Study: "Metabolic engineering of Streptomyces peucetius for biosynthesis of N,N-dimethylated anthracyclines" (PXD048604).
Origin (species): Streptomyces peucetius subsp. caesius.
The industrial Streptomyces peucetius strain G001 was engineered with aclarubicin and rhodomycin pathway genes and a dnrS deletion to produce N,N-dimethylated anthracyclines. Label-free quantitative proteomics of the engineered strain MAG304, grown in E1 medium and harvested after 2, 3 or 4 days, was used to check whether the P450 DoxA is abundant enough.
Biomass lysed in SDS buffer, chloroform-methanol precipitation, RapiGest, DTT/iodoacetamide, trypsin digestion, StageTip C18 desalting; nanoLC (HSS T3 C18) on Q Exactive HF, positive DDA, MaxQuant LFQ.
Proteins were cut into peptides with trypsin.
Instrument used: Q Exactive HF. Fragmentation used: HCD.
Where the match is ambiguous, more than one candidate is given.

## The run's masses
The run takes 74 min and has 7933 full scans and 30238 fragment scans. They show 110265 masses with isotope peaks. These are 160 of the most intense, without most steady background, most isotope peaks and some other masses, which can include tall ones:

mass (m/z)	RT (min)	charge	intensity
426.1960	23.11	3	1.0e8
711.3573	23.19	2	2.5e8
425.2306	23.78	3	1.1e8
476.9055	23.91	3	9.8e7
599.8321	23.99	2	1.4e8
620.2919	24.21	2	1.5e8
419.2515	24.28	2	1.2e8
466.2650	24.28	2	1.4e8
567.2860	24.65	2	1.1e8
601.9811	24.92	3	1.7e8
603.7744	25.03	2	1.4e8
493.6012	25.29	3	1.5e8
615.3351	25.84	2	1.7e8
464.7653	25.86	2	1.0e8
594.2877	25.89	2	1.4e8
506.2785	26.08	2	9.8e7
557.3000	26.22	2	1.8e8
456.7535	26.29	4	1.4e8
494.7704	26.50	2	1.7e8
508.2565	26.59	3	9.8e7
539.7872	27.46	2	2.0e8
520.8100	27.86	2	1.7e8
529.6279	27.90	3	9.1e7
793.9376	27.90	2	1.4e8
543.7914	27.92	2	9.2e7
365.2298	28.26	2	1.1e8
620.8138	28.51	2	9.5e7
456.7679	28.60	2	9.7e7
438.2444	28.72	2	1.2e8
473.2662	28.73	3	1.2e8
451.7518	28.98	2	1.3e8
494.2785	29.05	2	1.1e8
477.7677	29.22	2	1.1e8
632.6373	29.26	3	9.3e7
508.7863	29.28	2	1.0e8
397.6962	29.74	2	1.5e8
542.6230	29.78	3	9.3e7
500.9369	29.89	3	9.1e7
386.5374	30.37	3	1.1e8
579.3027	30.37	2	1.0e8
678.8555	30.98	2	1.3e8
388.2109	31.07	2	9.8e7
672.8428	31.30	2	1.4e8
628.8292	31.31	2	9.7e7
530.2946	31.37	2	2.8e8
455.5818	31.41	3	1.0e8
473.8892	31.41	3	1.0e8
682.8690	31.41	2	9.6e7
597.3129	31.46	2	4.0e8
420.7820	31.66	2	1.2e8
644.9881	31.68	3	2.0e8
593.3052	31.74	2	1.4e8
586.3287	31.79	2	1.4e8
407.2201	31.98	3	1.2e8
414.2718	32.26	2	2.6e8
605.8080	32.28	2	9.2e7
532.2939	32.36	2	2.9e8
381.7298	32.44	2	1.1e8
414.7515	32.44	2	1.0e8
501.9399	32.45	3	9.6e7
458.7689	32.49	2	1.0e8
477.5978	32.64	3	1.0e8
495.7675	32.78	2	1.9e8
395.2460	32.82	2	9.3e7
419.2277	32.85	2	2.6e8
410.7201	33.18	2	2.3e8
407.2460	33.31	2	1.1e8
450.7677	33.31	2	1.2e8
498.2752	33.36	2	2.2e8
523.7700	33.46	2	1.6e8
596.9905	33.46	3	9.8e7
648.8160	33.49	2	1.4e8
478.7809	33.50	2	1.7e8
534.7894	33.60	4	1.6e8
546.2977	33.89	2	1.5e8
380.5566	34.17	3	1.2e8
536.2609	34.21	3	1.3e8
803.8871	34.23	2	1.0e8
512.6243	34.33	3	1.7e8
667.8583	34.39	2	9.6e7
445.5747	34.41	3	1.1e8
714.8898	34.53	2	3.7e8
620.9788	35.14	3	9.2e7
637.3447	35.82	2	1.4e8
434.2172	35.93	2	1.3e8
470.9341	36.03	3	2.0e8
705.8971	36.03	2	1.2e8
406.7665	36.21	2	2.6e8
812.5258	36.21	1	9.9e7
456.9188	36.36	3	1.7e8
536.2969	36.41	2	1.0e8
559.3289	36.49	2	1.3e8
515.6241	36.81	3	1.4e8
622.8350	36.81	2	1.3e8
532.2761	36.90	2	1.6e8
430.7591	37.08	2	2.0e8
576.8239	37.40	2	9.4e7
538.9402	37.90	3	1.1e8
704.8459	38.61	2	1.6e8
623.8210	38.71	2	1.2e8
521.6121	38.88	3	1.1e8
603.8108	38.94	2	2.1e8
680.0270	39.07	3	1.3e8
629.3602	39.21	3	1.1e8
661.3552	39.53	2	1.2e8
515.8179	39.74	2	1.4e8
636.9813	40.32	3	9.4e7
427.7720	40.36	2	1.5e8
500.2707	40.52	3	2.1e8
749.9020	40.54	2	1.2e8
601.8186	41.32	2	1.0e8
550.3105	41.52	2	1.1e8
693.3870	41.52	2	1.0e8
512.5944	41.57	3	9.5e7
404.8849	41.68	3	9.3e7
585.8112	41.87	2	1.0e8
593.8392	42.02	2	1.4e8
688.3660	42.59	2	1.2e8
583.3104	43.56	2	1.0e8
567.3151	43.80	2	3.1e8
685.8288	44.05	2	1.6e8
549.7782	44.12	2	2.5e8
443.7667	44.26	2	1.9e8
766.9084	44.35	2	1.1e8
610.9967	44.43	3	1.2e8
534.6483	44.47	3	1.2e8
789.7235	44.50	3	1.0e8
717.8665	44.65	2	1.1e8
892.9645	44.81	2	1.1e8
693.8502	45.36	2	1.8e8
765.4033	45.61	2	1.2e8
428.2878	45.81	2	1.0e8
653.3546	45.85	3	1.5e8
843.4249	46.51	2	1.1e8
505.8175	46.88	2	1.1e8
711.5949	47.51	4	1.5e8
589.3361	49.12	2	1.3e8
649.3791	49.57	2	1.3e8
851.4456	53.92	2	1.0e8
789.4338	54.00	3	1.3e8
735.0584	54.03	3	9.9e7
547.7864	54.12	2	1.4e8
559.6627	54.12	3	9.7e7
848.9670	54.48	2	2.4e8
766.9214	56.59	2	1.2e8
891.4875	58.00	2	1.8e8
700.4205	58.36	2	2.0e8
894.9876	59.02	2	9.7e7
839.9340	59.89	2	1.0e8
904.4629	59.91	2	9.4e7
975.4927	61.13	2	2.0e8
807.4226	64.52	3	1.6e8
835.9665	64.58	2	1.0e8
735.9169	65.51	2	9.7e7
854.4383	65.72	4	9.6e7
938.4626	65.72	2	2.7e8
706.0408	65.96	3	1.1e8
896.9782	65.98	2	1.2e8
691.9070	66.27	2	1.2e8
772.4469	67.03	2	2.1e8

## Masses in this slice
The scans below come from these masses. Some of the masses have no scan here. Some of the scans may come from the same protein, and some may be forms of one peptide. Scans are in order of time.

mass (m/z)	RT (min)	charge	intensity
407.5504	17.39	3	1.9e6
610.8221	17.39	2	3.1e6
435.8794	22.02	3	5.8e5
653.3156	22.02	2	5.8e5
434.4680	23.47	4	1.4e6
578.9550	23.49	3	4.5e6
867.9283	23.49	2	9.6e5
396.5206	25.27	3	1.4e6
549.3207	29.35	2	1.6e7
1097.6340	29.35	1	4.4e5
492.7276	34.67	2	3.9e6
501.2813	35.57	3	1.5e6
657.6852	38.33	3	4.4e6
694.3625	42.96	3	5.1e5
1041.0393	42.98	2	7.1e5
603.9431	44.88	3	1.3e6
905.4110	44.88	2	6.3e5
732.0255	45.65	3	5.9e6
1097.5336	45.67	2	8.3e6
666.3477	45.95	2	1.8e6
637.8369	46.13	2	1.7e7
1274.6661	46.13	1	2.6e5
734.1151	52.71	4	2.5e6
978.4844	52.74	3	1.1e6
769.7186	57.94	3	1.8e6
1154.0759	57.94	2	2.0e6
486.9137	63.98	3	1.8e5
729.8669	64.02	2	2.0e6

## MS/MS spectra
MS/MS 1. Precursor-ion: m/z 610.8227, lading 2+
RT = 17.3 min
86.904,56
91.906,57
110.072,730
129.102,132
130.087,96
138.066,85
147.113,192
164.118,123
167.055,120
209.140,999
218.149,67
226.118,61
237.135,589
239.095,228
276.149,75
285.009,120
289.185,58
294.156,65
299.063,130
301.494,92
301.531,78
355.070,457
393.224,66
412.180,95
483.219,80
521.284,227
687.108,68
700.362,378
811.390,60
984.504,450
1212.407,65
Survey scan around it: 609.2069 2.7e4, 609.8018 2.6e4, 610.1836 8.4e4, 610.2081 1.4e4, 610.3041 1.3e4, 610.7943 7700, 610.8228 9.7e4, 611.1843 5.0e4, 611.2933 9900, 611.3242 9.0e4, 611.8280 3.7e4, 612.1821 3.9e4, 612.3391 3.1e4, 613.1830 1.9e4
Rank 1: HVGVQPQGEAAK [0.99]
From: YcnI family protein (OGH68_18250, A0ABY6I8G4)
Annotation:
110.072,Imm-H
129.102,y1-H2O
130.087,y1-NH3
147.113,y1
209.140,a2
218.149,y2
226.118,internal QP
237.135,b2
276.149,b3-H2O
289.185,y3
294.156,b3
393.224,b4
412.180,internal PQGE
483.219,internal PQGEA
521.284,b5
700.362,y7
811.390,y8-NH3
984.504,y10

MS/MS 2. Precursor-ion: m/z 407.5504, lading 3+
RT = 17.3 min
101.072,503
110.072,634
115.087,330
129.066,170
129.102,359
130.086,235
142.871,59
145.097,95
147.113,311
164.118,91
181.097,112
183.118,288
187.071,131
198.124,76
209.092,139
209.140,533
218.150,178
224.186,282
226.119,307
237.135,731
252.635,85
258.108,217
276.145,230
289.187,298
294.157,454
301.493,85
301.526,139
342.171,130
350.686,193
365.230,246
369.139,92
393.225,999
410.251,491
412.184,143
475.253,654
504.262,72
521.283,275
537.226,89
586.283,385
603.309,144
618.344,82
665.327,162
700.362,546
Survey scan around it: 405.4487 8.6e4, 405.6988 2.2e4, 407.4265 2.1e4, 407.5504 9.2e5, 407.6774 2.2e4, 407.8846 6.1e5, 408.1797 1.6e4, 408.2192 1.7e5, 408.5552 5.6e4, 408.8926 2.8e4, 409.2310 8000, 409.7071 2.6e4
The same neutral mass as scan 1, in a different charge state and at about the same time. The peaks in common include that scan's b2, b3, b4, b5, y1, y2, y3 and y7.
Rank 1: HVGVQPQGEAAK [0.99]
From: YcnI family protein (OGH68_18250, A0ABY6I8G4)
Annotation:
101.072,Imm-Q
110.072,Imm-H
129.102,y1-H2O
130.086,y1-NH3
145.097,y3++
147.113,y1
187.071,internal GE
198.124,internal QP-CO
209.140,a2
218.150,y2
226.119,internal QP
237.135,b2
252.635,b5-NH3++
258.108,internal GEA
276.145,b3-H2O
289.187,y3
294.157,b3
342.171,y7-NH3++
350.686,y7++
365.230,a4
393.225,b4
412.184,internal PQGE
475.253,y5
504.262,b5-NH3
521.283,b5
586.283,y6-NH3
603.309,y6
700.362,y7

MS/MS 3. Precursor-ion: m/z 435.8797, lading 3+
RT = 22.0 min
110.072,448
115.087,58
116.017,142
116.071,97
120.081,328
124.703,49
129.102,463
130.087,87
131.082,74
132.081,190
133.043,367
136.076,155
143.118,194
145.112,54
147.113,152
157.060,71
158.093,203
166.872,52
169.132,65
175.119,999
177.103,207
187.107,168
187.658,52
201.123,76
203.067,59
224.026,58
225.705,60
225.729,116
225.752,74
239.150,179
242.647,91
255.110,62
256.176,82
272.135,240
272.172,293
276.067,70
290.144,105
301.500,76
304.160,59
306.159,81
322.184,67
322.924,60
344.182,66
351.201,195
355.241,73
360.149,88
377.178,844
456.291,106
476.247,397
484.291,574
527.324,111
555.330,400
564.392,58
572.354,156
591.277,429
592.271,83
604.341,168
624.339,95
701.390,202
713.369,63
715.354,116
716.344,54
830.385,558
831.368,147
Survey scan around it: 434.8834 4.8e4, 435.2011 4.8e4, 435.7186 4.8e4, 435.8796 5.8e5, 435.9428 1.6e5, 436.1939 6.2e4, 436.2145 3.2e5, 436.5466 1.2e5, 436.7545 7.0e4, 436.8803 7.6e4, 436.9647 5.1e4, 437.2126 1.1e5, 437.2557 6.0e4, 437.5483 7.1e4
Rank 1: VRVEAC[Carbamidomethyl]DVSDR [0.99]
From: SDR family NAD(P)-dependent oxidoreductase (OGH68_35465, A0ABY6IGU9)
Annotation:
133.043,Imm-C(cam)
158.093,y1-NH3
175.119,y1
187.107,internal VS
203.067,internal SD
239.150,b2-NH3
242.647,b4++
256.176,b2
272.135,y2-H2O
276.067,internal C[Carbamidomethyl]D
290.144,y2
355.241,b3
360.149,y3-NH3
377.178,y3
456.291,a4
476.247,y4
484.291,b4
555.330,b5
591.277,y5
715.354,b6
830.385,b7

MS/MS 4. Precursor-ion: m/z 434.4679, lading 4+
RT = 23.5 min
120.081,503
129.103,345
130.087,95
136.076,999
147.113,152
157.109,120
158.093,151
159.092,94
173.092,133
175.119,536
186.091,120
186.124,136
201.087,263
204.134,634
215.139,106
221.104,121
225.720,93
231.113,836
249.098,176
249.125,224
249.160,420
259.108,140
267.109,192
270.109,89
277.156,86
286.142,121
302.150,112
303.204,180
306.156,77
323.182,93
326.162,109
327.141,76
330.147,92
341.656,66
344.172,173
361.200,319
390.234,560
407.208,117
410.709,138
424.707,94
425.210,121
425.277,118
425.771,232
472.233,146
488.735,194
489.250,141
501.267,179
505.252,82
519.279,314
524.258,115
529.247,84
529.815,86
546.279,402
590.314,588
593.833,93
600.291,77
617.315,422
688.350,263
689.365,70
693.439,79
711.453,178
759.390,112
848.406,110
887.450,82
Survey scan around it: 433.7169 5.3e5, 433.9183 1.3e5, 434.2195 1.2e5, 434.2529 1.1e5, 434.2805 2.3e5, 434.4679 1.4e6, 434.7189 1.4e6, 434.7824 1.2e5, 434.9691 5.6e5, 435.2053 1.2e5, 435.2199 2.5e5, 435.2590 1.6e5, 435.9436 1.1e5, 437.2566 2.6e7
Rank 1: YIEHPAHQAAAGQWR [0.99]
From: Dabb family protein (OGH68_17720, A0ABY6I807)
Annotation:
136.076,Imm-Y
157.109,y1-H2O
158.093,y1-NH3
159.092,Imm-W
175.119,y1
249.160,a2
277.156,b2
306.156,internal HPA
326.162,b8+++
344.172,y2-NH3
361.200,y2
424.707,b7++
472.233,y3-NH3
488.735,b8++
489.250,y3
505.252,internal PAHQA
524.258,b9++
529.247,y4-NH3
546.279,y4
600.291,y5-NH3
617.315,y5
688.350,y6
759.390,y7
848.406,b7
887.450,y8

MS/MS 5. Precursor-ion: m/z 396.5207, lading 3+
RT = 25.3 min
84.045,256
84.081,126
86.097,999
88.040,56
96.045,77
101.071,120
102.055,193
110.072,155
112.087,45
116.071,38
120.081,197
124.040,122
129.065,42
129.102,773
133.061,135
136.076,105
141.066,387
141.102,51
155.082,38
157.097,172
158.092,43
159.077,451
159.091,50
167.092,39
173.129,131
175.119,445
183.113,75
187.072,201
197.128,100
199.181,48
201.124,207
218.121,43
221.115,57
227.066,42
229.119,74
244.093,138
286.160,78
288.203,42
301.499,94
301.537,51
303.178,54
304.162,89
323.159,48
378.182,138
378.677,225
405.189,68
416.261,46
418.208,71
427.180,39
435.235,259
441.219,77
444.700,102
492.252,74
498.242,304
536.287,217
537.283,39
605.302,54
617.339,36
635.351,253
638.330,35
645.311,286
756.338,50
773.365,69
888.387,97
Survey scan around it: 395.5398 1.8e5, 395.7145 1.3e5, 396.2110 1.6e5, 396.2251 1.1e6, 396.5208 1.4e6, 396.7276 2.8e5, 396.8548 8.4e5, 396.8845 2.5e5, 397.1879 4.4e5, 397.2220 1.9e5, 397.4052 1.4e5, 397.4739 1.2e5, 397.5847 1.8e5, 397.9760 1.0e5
Rank 1: GEIDQFGHER [0.99]
From: ATP-dependent 6-phosphofructokinase (pfkA, A0ABY6IBV3)
Annotation:
84.045,Imm-E-H2O
86.097,Imm-L/I
88.040,Imm-D
101.071,Imm-Q
102.055,Imm-E
110.072,Imm-H
112.087,Imm-R-NH3
120.081,Imm-F
158.092,y1-NH3
159.077,a2
175.119,y1
187.072,b2
201.124,internal ID-CO
221.115,y3++
229.119,internal ID
244.093,internal DQ
304.162,y2
323.159,y5++
378.182,y6-H2O++
378.677,y6-NH3++
441.219,y3
444.700,y7++
498.242,y4
645.311,y5
756.338,y6-NH3
773.365,y6
888.387,y7

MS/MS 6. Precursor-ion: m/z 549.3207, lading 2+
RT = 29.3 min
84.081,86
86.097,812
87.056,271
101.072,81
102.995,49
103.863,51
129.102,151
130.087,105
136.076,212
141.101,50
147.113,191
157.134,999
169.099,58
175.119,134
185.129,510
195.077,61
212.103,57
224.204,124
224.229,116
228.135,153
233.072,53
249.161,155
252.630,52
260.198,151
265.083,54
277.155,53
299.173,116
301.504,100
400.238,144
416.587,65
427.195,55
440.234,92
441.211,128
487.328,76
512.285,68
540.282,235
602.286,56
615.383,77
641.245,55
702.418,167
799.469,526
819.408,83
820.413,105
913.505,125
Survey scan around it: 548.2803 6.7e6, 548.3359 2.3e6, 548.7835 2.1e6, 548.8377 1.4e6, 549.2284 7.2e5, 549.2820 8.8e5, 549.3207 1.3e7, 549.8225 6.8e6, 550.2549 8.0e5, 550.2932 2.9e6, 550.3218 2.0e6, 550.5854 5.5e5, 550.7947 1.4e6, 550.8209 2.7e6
Rank 1: ALNPSQQVIK [0.99]
From: Signal recognition particle protein (ffh, A0ABY6IG31)
Annotation:
84.081,Imm-K-NH3
86.097,Imm-L/I
87.056,Imm-N
101.072,Imm-Q
129.102,y1-H2O
130.087,y1-NH3
147.113,y1
157.134,a2
185.129,b2
212.103,internal NP
228.135,internal LN
260.198,y2
299.173,b3
400.238,y7++
427.195,internal NPSQ
441.211,internal PSQQ
487.328,y4
540.282,internal PSQQV
615.383,y5
702.418,y6
799.469,y7
913.505,y8

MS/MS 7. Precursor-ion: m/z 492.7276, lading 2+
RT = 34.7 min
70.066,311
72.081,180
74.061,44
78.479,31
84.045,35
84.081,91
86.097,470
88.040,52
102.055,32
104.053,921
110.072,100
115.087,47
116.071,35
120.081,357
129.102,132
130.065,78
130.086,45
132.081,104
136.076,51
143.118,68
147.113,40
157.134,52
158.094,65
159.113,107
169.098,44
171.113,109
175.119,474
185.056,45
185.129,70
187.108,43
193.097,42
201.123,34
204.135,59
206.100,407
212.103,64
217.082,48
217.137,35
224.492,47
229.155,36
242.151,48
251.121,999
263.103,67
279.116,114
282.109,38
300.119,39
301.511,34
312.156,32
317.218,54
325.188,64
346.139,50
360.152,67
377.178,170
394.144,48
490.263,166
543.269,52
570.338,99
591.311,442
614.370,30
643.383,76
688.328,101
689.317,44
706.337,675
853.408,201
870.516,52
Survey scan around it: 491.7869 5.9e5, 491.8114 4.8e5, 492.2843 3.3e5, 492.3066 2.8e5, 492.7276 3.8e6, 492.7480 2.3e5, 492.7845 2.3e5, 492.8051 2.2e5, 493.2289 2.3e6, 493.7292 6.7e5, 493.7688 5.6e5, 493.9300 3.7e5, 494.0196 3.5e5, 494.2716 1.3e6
Rank 1: MFDTLSDR [0.99]
From: Signal recognition particle protein (ffh, A0ABY6IG31)
Annotation:
74.061,Imm-T
86.097,Imm-L/I
88.040,Imm-D
104.053,Imm-M
120.081,Imm-F
158.094,y1-NH3
175.119,y1
201.123,internal LS
217.082,internal DT
251.121,a2
263.103,internal FD
279.116,b2
360.152,y3-NH3
377.178,y3
394.144,b3
490.263,y4
591.311,y5
688.328,y6-H2O
689.317,y6-NH3
706.337,y6
853.408,y7

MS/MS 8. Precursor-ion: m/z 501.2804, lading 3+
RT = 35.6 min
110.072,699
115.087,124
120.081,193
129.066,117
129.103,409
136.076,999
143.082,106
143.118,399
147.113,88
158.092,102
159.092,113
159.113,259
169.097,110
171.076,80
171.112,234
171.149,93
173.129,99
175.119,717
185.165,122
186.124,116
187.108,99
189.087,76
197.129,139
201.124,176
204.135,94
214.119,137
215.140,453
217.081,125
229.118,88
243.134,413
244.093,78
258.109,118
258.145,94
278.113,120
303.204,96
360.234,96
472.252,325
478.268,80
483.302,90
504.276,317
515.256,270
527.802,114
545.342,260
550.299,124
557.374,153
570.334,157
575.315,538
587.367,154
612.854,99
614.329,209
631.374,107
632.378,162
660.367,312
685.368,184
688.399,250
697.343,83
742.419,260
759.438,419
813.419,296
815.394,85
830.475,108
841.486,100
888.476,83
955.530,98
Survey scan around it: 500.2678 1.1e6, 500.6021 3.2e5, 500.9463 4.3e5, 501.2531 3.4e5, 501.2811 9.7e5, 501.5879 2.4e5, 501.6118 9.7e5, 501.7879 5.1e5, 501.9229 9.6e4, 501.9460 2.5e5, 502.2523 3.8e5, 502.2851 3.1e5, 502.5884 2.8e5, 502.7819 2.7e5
Rank 1: GGYAVVNVKVPNER [0.90]
From: YcnI family protein (OGH68_18250, A0ABY6I8G4)
Annotation:
136.076,Imm-Y
158.092,y1-NH3
175.119,y1
278.113,b3
478.268,y8++
515.256,y4
527.802,y9++
612.854,y11++
614.329,y5
742.419,y6
841.486,y7
955.530,y8

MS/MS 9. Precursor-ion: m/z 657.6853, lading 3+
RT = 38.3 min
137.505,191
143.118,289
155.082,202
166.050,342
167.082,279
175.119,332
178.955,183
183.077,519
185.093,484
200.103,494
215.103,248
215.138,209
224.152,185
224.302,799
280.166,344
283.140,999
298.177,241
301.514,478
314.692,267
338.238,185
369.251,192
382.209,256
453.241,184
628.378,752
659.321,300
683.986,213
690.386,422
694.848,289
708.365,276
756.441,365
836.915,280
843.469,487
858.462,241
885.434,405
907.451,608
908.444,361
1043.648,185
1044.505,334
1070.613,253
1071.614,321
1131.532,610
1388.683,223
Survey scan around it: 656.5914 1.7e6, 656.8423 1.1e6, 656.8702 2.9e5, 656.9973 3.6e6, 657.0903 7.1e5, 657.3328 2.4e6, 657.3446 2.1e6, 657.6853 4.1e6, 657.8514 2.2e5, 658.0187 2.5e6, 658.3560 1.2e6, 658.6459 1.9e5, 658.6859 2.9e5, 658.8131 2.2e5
Rank 1: SAPSLVDETGGLSGAPVKER at M+1 [0.90]
Annotation:
175.119,y1
314.692,y5++
628.378,y5
708.365,y14++
756.441,y7
843.469,y8
1070.613,y11
1071.614,y11 isotope

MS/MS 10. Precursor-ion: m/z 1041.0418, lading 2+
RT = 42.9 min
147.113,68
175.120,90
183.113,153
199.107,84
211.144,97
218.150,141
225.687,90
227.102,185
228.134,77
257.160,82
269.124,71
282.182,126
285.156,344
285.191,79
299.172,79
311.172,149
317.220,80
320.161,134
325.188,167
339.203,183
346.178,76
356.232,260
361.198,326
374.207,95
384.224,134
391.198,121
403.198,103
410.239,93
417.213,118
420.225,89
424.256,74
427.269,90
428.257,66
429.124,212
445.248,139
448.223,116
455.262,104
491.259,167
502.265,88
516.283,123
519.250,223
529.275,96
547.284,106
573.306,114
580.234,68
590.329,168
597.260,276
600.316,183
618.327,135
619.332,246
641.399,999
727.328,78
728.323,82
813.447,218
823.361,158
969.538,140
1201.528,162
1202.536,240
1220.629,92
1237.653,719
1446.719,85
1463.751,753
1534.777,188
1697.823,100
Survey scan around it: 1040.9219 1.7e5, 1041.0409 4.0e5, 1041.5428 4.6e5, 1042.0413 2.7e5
Rank 1: AGVGVYAPEPGNGVGDPVQVAK [0.99]
From: Signal recognition particle protein (ffh, A0ABY6IG31)
Annotation:
147.113,y1
199.107,internal PE-CO
218.150,y2
227.102,internal PE
228.134,b3
257.160,a4
269.124,internal PGN
285.156,b4
299.172,internal QVA
317.220,y3
320.161,internal GVY
325.188,internal PVQ
356.232,a5
384.224,b5
391.198,internal GVYA
424.256,internal PVQV
427.269,y4-H2O
529.275,b6-H2O
547.284,b6
590.329,a7
600.316,b7-H2O
618.327,b7
619.332,y13++
641.399,y6
813.447,y8
969.538,y10
1220.629,y13-NH3
1237.653,y13
1446.719,y15-NH3
1463.751,y15
1534.777,y16

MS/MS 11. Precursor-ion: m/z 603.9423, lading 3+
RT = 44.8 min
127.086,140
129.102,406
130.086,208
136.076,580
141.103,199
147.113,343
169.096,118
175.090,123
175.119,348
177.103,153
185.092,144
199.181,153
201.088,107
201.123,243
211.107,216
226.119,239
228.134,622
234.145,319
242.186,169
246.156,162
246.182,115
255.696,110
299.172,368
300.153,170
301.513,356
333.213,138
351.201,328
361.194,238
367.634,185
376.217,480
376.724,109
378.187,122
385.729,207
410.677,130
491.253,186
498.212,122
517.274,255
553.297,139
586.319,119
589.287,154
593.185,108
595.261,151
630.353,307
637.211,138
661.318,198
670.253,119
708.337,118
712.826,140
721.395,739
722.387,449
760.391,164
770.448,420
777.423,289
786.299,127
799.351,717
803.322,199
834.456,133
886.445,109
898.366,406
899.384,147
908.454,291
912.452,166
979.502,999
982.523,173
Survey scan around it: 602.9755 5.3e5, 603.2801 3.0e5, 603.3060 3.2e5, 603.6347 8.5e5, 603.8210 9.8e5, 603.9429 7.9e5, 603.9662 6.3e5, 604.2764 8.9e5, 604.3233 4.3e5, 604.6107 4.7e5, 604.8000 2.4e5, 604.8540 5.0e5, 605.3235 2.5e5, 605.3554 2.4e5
Rank 1: AMTGHGDEVIGFEDGFK [0.90]
From: ATP-dependent 6-phosphofructokinase (pfkA, A0ABY6IBV3)
Annotation:
129.102,y1-H2O
130.086,y1-NH3
147.113,y1
175.090,a2
351.201,y3
498.212,b5
595.261,y5
670.253,b7
799.351,y7
898.366,b9
912.452,y8
Apparently also in the isolation window: VQAMFLAAEAR, 2+, precursor 603.82. Ions: y1 175.119, b2 228.134, y2 246.156, b3 299.172, y5 517.274, y6 630.353, y7 777.423, y9 979.502

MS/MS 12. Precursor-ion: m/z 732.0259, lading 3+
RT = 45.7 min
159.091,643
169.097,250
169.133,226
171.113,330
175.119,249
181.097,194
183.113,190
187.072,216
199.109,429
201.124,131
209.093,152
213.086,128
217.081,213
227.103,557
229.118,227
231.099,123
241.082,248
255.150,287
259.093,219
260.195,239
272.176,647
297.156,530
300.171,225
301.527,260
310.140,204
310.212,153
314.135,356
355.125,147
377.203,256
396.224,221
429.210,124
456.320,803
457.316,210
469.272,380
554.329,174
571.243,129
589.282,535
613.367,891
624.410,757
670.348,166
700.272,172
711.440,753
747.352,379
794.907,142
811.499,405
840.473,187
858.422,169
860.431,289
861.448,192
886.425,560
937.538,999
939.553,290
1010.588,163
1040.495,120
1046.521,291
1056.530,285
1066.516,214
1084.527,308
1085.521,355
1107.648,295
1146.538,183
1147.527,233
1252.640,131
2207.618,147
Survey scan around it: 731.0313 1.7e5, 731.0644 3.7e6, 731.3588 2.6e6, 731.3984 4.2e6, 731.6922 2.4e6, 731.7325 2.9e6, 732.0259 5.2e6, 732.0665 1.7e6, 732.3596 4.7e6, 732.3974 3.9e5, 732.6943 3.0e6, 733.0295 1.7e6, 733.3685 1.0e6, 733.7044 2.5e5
Rank 1: WIEEPTEGGEEPESPAPVLK [0.90]
From: YcnI family protein (OGH68_18250, A0ABY6I8G4)
Annotation:
159.091,Imm-W
260.195,y2
272.176,a2
300.171,b2
310.212,internal PVL
314.135,internal PES
429.210,b3
456.320,y4
469.272,y9++
624.410,y6
711.440,y7
840.473,y8
937.538,y9
1252.640,y12

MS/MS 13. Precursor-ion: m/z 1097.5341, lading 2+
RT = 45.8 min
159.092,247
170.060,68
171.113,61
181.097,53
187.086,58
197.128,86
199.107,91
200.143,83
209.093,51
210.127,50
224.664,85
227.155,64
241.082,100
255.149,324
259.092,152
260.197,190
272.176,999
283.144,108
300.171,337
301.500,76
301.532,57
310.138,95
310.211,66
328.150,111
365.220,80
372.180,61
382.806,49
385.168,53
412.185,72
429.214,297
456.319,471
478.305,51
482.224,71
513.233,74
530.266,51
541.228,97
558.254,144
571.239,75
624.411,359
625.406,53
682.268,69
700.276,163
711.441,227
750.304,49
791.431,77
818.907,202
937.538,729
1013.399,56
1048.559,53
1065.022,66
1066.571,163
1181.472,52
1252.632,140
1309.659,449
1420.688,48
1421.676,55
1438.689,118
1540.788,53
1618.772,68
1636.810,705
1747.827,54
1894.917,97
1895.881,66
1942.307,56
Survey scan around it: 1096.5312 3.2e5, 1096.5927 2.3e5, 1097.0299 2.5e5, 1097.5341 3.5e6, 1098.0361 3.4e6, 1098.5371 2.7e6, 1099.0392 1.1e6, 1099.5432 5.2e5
The same neutral mass as scan 12, in a different charge state and at about the same time. Recurring here: scan 12's b2, b3, y2, y4, y6, y7, y9 and y12.
Rank 1: WIEEPTEGGEEPESPAPVLK [0.99]
From: YcnI family protein (OGH68_18250, A0ABY6I8G4)
Annotation:
159.092,Imm-W
171.113,internal PT-CO
181.097,internal PT-H2O
197.128,internal PV
199.107,internal PT
241.082,internal EE-H2O
259.092,internal EE
260.197,y2
272.176,a2
300.171,b2
310.138,internal EPT-H2O
310.211,internal PVL
328.150,internal EPT
365.220,internal PAPV
372.180,internal IEE
429.214,b3
456.319,y4
478.305,internal PAPVL
482.224,internal PESPA
558.254,b4
571.239,internal PTEGGE
624.411,y6
711.441,y7
818.907,y16++
937.538,y9
1048.559,y10-H2O
1066.571,y10
1252.632,y12
1309.659,y13
1420.688,y14-H2O
1421.676,y14-NH3
1438.689,y14
1636.810,y16
1747.827,y17-H2O
1894.917,y18

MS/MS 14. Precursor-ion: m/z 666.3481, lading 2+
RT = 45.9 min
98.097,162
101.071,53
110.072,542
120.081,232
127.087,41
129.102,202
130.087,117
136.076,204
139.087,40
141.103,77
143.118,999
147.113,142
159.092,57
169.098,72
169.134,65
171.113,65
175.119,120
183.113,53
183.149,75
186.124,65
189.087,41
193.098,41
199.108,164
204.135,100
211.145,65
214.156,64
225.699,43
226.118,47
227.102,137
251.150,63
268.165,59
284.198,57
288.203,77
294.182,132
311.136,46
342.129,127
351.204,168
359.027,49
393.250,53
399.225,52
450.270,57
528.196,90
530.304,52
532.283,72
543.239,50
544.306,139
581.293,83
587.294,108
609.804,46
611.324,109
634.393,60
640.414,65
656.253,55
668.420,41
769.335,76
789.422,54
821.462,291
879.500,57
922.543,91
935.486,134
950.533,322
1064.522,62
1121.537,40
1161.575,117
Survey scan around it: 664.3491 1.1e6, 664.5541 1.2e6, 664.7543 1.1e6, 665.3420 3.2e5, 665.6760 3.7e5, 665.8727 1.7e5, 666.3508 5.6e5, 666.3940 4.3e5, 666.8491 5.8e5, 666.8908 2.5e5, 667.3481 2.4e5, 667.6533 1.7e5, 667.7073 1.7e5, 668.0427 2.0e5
Rank 1: [Carbamidomethyl]-LPEDADQLVFK [0.90]
From: YcnI family protein (OGH68_18250, A0ABY6I8G4)
Annotation:
101.071,Imm-Q
120.081,Imm-F
129.102,y1-H2O
130.087,y1-NH3
143.118,a1
147.113,y1
171.113,b1
268.165,b2
294.182,y2
342.129,internal PED
393.250,y3
528.196,internal PEDAD
581.293,y10++
634.393,y5
656.253,internal PEDADQ
935.486,y8
1064.522,y9
1161.575,y10

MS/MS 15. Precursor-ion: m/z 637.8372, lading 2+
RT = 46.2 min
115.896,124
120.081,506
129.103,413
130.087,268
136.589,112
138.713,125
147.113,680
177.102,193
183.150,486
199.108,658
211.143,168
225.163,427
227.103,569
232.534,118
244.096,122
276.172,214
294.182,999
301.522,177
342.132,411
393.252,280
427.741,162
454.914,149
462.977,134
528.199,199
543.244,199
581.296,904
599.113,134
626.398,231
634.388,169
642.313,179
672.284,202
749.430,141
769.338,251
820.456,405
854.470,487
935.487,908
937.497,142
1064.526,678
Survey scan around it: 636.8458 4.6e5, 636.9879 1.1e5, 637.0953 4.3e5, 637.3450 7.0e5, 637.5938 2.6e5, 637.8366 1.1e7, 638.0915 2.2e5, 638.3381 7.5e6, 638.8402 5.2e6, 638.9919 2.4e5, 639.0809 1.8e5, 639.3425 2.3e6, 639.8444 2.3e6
Against scan 14, the neutral mass is about 57.02 Da lighter. The peaks in common include scan 14's y1, y2, y3, y5, y8, y9 and y10++. Moved by the same mass: that scan's b2 to 211.143.
Rank 1: LPEDADQLVFK [0.99]
From: YcnI family protein (OGH68_18250, A0ABY6I8G4)
Annotation:
120.081,Imm-F
129.103,y1-H2O
130.087,y1-NH3
147.113,y1
183.150,a2
199.108,internal PE-CO
211.143,b2
227.103,internal PE
276.172,y2-H2O
294.182,y2
342.132,internal PED
393.252,y3
528.199,internal PEDAD
581.296,y10++
634.388,y5
749.430,y6
769.338,b7
820.456,y7
935.487,y8
1064.526,y9

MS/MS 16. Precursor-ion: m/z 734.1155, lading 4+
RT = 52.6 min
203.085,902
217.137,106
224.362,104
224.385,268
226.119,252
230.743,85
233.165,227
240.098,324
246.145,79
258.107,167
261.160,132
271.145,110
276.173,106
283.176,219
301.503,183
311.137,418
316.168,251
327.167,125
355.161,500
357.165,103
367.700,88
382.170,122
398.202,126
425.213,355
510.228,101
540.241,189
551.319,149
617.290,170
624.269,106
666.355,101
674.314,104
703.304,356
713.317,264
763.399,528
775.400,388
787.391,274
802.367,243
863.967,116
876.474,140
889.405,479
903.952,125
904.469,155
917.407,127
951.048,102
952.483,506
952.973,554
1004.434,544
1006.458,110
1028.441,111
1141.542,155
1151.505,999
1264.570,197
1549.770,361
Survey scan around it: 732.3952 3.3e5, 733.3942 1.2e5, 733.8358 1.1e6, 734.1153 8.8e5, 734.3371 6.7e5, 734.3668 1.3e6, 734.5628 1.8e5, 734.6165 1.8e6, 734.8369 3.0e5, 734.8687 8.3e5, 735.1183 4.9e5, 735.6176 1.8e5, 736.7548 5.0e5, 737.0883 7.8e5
Rank 1: EQAAQGGAFGLPAGEPGKDFELPDEFKK [0.90]
From: Signal recognition particle protein (ffh, A0ABY6IG31)
Annotation:
226.119,internal PAG
240.098,b2-H2O
258.107,b2
283.176,internal PGK
311.137,b3-H2O
355.161,internal PAGE
382.170,b4-H2O
398.202,internal PGKD
510.228,b5-H2O
551.319,y4
617.290,internal PDEFK
624.269,b7-H2O
666.355,y5
674.314,internal PGKDFE
713.317,b8
763.399,y6
775.400,y13++
876.474,y7
903.952,y16++
917.407,b10
952.483,y17++
1549.770,y13
Apparently also in the isolation window: AMIFDSVYDSYR, 2+, precursor 733.84. Ions: b2 203.085, b3 316.168, y3 425.213, y4 540.241, y5 703.304, y7 889.405, y8 1004.434, y9 1151.505

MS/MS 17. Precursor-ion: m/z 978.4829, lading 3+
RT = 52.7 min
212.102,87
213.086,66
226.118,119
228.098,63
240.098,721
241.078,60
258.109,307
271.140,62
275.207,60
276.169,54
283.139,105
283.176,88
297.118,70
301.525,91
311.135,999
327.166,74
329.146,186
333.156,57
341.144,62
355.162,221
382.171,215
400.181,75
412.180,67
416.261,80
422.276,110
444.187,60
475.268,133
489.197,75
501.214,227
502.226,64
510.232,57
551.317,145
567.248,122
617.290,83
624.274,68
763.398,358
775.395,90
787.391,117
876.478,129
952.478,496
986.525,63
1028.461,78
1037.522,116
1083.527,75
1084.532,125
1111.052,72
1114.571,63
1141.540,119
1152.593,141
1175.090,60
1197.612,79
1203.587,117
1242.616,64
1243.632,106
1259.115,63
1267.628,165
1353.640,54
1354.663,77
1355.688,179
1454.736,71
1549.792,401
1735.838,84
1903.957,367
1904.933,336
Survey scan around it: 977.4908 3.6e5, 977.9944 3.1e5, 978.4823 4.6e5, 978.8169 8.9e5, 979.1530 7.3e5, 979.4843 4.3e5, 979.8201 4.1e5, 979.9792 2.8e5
The same neutral mass as scan 16, in a different charge state and at about the same time. Recurring here: that scan's b2, y4, y6, y7, y13, y13++ and y17++.
Rank 1: EQAAQGGAFGLPAGEPGKDFELPDEFKK [0.99]
From: Signal recognition particle protein (ffh, A0ABY6IG31)
Annotation:
213.086,internal PD
226.118,internal PAG
240.098,b2-H2O
241.078,b2-NH3
258.109,b2
271.140,internal QAA
275.207,y2
276.169,internal FK
283.176,internal PGK
311.135,b3-H2O
329.146,b3
333.156,internal GGAF
341.144,internal GEPG
355.162,internal PAGE
382.171,b4-H2O
400.181,b4
422.276,y3
489.197,internal PDEF
510.232,b5-H2O
551.317,y4
567.248,b6-H2O
617.290,internal PDEFK
624.274,b7-H2O
763.398,y6
775.395,y13++
876.478,y7
952.478,y17++
1037.522,y19++
1111.052,y20++
1152.593,y9
1175.090,y22++
1203.587,y23++
1259.115,y24-NH3++
1267.628,y10
1549.792,y13
1735.838,y15
1903.957,y17

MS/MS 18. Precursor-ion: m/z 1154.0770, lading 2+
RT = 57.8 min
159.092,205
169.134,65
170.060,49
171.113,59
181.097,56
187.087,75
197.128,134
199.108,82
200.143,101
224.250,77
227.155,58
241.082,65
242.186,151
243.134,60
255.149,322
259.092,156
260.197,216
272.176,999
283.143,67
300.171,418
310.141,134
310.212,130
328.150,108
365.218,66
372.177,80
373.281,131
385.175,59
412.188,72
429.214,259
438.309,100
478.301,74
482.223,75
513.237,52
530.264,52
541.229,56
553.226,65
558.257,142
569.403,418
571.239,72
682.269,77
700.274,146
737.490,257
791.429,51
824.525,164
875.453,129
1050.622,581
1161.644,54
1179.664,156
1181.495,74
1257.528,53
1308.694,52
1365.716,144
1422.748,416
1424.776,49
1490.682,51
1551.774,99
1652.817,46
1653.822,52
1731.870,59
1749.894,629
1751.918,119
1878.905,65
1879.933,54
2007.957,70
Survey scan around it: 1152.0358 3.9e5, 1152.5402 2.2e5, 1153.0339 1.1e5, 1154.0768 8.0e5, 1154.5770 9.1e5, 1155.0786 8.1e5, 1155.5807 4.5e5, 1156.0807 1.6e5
Compared with scan 12, this peptide measures about 113.08 Da heavier. Shared peaks include that scan's b2 and b3. Moved by the same mass: scan 12's y2 to 373.281 (y3 here), y4 to 569.403 (y5 here), y6 to 737.490 (y7 here), y7 to 824.525 (y8 here), y9 to 1050.622 (y10 here).
Rank 1: WIEEPTEGGEEPESPAPVLKL [0.99]
From: YcnI family protein (OGH68_18250, A0ABY6I8G4)
Annotation:
159.092,Imm-W
169.134,internal PV-CO
171.113,internal PT-CO
181.097,internal PT-H2O
197.128,internal PV
199.108,internal PT
241.082,internal EE-H2O
242.186,y2-H2O
243.134,internal IE
259.092,internal EE
260.197,y2
272.176,a2
300.171,b2
310.141,internal EPT-H2O
310.212,internal PVL
328.150,internal EPT
365.218,internal PAPV
372.177,internal IEE
373.281,y3
385.175,internal PTEG
429.214,b3
438.309,internal PVLK
478.301,internal PAPVL
482.223,internal PESPA
530.264,a4
558.257,b4
569.403,y5
571.239,internal PTEGGE
737.490,y7
824.525,y8
875.453,y17++
1050.622,y10
1161.644,y11-H2O
1179.664,y11
1257.528,b11
1308.694,y12
1365.716,y13
1422.748,y14
1731.870,y17-H2O
1749.894,y17

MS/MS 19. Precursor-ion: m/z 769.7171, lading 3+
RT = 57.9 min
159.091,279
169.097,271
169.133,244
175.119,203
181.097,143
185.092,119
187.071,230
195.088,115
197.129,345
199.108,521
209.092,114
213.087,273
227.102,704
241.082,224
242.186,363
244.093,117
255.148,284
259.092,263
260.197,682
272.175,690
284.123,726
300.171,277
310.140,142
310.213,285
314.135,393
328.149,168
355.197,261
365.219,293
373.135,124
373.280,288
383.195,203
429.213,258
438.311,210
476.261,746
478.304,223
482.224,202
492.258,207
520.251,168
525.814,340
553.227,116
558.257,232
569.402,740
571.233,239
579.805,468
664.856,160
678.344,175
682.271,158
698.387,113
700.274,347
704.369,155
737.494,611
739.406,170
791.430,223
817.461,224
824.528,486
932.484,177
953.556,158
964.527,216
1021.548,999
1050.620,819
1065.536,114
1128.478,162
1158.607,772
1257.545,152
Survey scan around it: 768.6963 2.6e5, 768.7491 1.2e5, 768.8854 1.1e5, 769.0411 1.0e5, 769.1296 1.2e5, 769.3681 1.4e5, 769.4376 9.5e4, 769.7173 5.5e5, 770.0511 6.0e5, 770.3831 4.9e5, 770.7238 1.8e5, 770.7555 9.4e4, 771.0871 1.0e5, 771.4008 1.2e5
Same neutral mass as scan 18, at another charge and at about the same time. Recurring here: that scan's b3, b4, y2, y3, y5, y7, y8 and y10.
Rank 1: WIEEPTEGGEEPESPAPVLKL [0.99]
From: YcnI family protein (OGH68_18250, A0ABY6I8G4)
Annotation:
159.091,Imm-W
242.186,y2-H2O
244.093,internal EGG
260.197,y2
272.175,a2
300.171,b2
310.140,internal EPT-H2O
310.213,internal PVL
314.135,internal PES
328.149,internal EPT
365.219,internal PAPV
373.135,internal EGGE
373.280,y3
429.213,b3
438.311,internal PVLK
478.304,internal PAPVL
482.224,internal PESPA
525.814,y10++
558.257,b4
569.402,y5
571.233,internal PTEGGE
737.494,y7
824.528,y8
953.556,y9
1050.620,y10
1128.478,b10

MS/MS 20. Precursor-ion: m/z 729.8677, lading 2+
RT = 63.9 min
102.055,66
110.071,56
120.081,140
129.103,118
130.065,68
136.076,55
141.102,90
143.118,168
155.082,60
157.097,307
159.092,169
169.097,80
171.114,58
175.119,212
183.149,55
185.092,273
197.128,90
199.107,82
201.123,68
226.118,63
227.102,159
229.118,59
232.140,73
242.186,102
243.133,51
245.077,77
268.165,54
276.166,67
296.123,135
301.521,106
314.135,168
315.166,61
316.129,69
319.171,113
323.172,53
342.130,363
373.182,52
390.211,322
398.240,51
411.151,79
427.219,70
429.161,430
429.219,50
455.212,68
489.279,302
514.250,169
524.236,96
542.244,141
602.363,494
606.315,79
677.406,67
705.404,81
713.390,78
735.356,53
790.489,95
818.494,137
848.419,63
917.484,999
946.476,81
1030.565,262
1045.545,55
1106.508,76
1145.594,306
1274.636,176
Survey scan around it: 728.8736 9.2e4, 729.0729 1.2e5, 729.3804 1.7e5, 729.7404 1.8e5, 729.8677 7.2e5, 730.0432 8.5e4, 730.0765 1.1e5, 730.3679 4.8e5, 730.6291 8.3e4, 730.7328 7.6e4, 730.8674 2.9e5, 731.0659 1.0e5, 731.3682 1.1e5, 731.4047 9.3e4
Rank 1: SPEDLWELVASGR [0.99]
From: SDR family NAD(P)-dependent oxidoreductase (OGH68_35465, A0ABY6IGU9)
Annotation:
102.055,Imm-E
143.118,internal VA-CO
157.097,a2
159.092,Imm-W
171.114,internal VA
175.119,y1
185.092,b2
199.107,internal PE-CO
201.123,internal DL-CO
227.102,internal PE
229.118,internal DL
232.140,y2
243.133,internal EL
245.077,internal ED
296.123,b3-H2O
314.135,b3
315.166,internal VASG
316.129,internal WE
319.171,y3
342.130,internal PED
373.182,y4-NH3
390.211,y4
411.151,b4-H2O
429.161,b4
455.212,internal PEDL
489.279,y5
514.250,a5
524.236,b5-H2O
542.244,b5
602.363,y6
713.390,y7-H2O
917.484,y8
1030.565,y9
1145.594,y10
1274.636,y11

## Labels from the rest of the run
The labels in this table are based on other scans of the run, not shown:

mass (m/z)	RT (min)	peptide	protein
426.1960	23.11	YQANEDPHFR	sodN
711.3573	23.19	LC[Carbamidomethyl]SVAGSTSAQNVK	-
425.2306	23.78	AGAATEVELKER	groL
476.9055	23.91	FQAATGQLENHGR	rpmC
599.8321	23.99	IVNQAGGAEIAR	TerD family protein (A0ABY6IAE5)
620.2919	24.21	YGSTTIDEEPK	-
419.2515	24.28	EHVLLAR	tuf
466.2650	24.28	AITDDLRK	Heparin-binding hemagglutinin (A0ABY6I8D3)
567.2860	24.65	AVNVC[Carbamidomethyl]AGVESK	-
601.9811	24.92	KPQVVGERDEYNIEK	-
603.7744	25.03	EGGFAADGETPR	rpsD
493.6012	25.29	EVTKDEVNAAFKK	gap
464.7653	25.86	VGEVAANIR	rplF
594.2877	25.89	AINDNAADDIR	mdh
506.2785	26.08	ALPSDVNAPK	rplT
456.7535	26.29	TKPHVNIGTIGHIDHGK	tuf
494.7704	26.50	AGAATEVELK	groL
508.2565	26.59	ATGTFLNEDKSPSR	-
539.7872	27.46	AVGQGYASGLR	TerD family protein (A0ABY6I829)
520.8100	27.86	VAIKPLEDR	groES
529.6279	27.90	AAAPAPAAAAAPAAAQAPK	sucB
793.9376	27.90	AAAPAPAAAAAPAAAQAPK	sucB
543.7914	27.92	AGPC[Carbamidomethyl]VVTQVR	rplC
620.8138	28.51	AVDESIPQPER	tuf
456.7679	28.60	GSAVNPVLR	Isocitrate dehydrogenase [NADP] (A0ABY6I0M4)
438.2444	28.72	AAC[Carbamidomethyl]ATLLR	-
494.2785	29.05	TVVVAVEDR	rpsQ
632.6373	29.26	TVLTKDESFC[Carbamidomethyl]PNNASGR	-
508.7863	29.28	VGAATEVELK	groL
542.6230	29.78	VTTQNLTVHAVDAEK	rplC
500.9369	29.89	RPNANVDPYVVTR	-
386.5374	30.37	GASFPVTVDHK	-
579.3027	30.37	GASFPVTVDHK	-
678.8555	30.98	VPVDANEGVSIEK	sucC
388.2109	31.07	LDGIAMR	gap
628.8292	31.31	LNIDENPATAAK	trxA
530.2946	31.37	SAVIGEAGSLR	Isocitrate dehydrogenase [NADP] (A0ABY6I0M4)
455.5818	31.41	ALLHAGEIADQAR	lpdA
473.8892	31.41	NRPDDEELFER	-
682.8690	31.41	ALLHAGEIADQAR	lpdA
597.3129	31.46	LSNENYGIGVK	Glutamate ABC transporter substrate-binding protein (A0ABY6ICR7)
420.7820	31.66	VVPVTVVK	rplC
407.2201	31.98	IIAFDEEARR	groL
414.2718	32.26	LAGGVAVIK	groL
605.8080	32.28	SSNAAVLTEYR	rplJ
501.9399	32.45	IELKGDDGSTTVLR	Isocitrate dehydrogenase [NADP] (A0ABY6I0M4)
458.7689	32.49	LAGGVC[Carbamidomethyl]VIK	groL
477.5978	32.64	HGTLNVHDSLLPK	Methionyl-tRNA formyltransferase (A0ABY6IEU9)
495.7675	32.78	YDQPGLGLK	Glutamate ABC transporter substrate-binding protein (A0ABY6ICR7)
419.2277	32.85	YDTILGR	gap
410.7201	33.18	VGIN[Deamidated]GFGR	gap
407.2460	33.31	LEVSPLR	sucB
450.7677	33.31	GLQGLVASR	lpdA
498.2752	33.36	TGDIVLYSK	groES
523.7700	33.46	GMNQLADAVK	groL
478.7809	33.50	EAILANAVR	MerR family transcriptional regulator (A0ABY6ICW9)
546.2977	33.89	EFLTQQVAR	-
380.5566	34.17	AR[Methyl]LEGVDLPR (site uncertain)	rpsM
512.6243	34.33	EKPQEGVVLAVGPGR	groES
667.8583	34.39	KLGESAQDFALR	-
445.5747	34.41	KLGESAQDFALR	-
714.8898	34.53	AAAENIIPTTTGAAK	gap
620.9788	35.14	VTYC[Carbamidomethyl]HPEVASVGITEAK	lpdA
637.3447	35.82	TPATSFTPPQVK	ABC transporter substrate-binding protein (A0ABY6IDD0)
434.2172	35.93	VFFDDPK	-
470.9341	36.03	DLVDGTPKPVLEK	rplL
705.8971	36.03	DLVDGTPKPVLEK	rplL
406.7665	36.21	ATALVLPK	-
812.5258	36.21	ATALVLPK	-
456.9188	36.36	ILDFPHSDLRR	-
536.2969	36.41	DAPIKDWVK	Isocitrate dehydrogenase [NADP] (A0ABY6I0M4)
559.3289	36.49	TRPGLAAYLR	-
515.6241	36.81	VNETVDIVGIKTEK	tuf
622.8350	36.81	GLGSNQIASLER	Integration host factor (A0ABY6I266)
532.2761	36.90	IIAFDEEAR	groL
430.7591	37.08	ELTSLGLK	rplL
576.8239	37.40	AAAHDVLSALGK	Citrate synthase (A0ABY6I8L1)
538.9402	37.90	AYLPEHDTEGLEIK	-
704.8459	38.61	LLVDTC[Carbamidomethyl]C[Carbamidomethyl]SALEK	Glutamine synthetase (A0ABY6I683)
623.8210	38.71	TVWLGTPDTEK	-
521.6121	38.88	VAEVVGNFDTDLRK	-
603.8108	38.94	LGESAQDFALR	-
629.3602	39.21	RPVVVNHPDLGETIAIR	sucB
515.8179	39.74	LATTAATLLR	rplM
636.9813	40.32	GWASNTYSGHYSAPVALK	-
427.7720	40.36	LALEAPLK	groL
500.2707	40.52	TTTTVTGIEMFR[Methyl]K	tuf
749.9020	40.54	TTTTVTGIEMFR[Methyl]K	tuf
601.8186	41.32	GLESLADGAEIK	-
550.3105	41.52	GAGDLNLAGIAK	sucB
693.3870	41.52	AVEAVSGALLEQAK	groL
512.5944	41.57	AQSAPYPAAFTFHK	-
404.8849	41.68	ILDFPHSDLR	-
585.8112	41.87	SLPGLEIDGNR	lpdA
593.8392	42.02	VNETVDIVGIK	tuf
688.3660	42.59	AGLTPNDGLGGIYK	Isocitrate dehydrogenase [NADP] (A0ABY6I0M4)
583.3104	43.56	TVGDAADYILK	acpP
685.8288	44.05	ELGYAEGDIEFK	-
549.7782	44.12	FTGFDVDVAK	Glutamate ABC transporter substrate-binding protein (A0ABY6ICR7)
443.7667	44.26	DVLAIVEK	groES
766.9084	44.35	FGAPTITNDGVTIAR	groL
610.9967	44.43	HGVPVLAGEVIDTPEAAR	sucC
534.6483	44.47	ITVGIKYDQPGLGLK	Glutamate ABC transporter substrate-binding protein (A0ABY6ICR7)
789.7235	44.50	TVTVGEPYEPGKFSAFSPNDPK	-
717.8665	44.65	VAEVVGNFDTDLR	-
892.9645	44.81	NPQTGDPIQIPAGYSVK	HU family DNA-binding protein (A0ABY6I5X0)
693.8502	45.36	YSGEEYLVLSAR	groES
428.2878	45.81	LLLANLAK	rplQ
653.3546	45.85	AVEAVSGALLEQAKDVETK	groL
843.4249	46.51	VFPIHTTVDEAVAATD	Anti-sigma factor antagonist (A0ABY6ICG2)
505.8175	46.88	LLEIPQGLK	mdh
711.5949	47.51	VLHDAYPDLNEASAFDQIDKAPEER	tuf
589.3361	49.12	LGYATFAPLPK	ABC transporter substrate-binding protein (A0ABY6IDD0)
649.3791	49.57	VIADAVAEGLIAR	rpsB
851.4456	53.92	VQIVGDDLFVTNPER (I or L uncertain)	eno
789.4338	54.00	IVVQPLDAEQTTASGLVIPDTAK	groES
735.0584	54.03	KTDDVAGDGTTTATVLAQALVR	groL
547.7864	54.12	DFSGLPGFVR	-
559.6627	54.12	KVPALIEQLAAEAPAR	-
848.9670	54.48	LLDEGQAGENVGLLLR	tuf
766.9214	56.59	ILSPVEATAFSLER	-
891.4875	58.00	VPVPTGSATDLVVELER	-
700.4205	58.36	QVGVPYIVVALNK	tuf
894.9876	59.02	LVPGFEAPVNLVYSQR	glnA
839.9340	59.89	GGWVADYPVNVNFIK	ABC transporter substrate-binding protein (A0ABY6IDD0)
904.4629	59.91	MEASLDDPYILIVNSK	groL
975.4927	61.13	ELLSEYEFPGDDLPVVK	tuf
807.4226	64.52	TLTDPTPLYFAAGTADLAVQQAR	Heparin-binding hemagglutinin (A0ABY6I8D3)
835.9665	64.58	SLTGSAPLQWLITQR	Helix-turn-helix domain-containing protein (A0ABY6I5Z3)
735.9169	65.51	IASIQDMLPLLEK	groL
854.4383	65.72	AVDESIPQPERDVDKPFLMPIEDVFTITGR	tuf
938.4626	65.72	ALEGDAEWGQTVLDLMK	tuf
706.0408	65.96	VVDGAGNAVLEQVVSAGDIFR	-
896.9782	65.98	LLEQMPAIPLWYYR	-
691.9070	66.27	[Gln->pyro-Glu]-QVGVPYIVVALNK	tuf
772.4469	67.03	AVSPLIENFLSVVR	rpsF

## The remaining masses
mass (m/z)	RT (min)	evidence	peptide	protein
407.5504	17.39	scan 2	HVGVQPQGEAAK	YcnI family protein (A0ABY6I8G4)
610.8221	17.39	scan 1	HVGVQPQGEAAK	YcnI family protein (A0ABY6I8G4)
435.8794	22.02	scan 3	VRVEAC[Carbamidomethyl]DVSDR	SDR family NAD(P)-dependent oxidoreductase (A0ABY6IGU9)
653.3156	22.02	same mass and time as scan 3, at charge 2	VRVEAC[Carbamidomethyl]DVSDR	SDR family NAD(P)-dependent oxidoreductase (A0ABY6IGU9)
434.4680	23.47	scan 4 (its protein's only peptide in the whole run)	YIEHPAHQAAAGQWR	Dabb family protein (A0ABY6I807) (rests on one peptide)
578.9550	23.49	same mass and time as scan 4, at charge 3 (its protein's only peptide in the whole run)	YIEHPAHQAAAGQWR	Dabb family protein (A0ABY6I807) (rests on one peptide)
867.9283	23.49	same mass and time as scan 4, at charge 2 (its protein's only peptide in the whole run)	YIEHPAHQAAAGQWR	Dabb family protein (A0ABY6I807) (rests on one peptide)
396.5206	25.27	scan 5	GEIDQFGHER	pfkA
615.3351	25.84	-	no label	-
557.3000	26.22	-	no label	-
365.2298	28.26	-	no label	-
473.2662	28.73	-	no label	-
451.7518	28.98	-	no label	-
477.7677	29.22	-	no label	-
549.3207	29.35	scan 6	ALNPSQQVIK	ffh
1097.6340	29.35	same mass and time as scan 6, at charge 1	ALNPSQQVIK	ffh
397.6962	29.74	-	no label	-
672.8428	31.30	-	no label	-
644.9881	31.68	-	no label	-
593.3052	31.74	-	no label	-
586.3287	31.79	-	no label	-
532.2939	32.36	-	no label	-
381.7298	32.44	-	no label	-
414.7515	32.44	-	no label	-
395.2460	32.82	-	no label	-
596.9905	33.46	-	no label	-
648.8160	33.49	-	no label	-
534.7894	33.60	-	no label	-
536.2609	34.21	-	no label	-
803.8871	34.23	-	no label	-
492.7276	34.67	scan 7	MFDTLSDR	ffh
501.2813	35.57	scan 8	GGYAVVNVKVPNER	YcnI family protein (A0ABY6I8G4)
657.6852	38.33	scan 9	SAPSLVDETGGLSGAPVKER at M+1	-
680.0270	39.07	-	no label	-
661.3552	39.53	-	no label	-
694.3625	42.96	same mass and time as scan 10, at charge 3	AGVGVYAPEPGNGVGDPVQVAK	ffh
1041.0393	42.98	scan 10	AGVGVYAPEPGNGVGDPVQVAK	ffh
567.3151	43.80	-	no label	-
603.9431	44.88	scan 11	AMTGHGDEVIGFEDGFK	pfkA
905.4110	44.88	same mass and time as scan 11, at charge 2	AMTGHGDEVIGFEDGFK	pfkA
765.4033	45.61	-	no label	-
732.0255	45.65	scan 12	WIEEPTEGGEEPESPAPVLK	YcnI family protein (A0ABY6I8G4)
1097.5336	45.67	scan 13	WIEEPTEGGEEPESPAPVLK	YcnI family protein (A0ABY6I8G4)
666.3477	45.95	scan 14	[Carbamidomethyl]-LPEDADQLVFK	YcnI family protein (A0ABY6I8G4)
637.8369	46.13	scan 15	LPEDADQLVFK	YcnI family protein (A0ABY6I8G4)
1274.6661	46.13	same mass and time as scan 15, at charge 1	LPEDADQLVFK	YcnI family protein (A0ABY6I8G4)
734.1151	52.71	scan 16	EQAAQGGAFGLPAGEPGKDFELPDEFKK	ffh
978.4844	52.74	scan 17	EQAAQGGAFGLPAGEPGKDFELPDEFKK	ffh
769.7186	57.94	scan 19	WIEEPTEGGEEPESPAPVLKL	YcnI family protein (A0ABY6I8G4)
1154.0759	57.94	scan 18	WIEEPTEGGEEPESPAPVLKL	YcnI family protein (A0ABY6I8G4)
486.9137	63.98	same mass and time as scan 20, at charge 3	SPEDLWELVASGR	SDR family NAD(P)-dependent oxidoreductase (A0ABY6IGU9)
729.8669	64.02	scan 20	SPEDLWELVASGR	SDR family NAD(P)-dependent oxidoreductase (A0ABY6IGU9)

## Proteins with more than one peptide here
- Scans 1, 2, 8, 12, 13, 14, 15, 18 and 19: 5 peptides of YcnI family protein (OGH68_18250, A0ABY6I8G4). These scans cover residues 27-52, 132-142 and 155-175 of its 247 residues.
- Scans 3 and 20: 2 peptides of SDR family NAD(P)-dependent oxidoreductase (OGH68_35465, A0ABY6IGU9). These scans cover residues 55-67 and 3194-3204 of its 3564 residues.
- Scans 5 and 11: 2 peptides of ATP-dependent 6-phosphofructokinase (pfkA, A0ABY6IBV3). These scans cover residues 26-42 and 236-245 of its 341 residues.
- Scans 6, 7, 10, 16 and 17: 4 peptides of Signal recognition particle protein (ffh, A0ABY6IG31). These scans cover residues 1-8, 67-76, 154-175 and 486-513 of its 516 residues.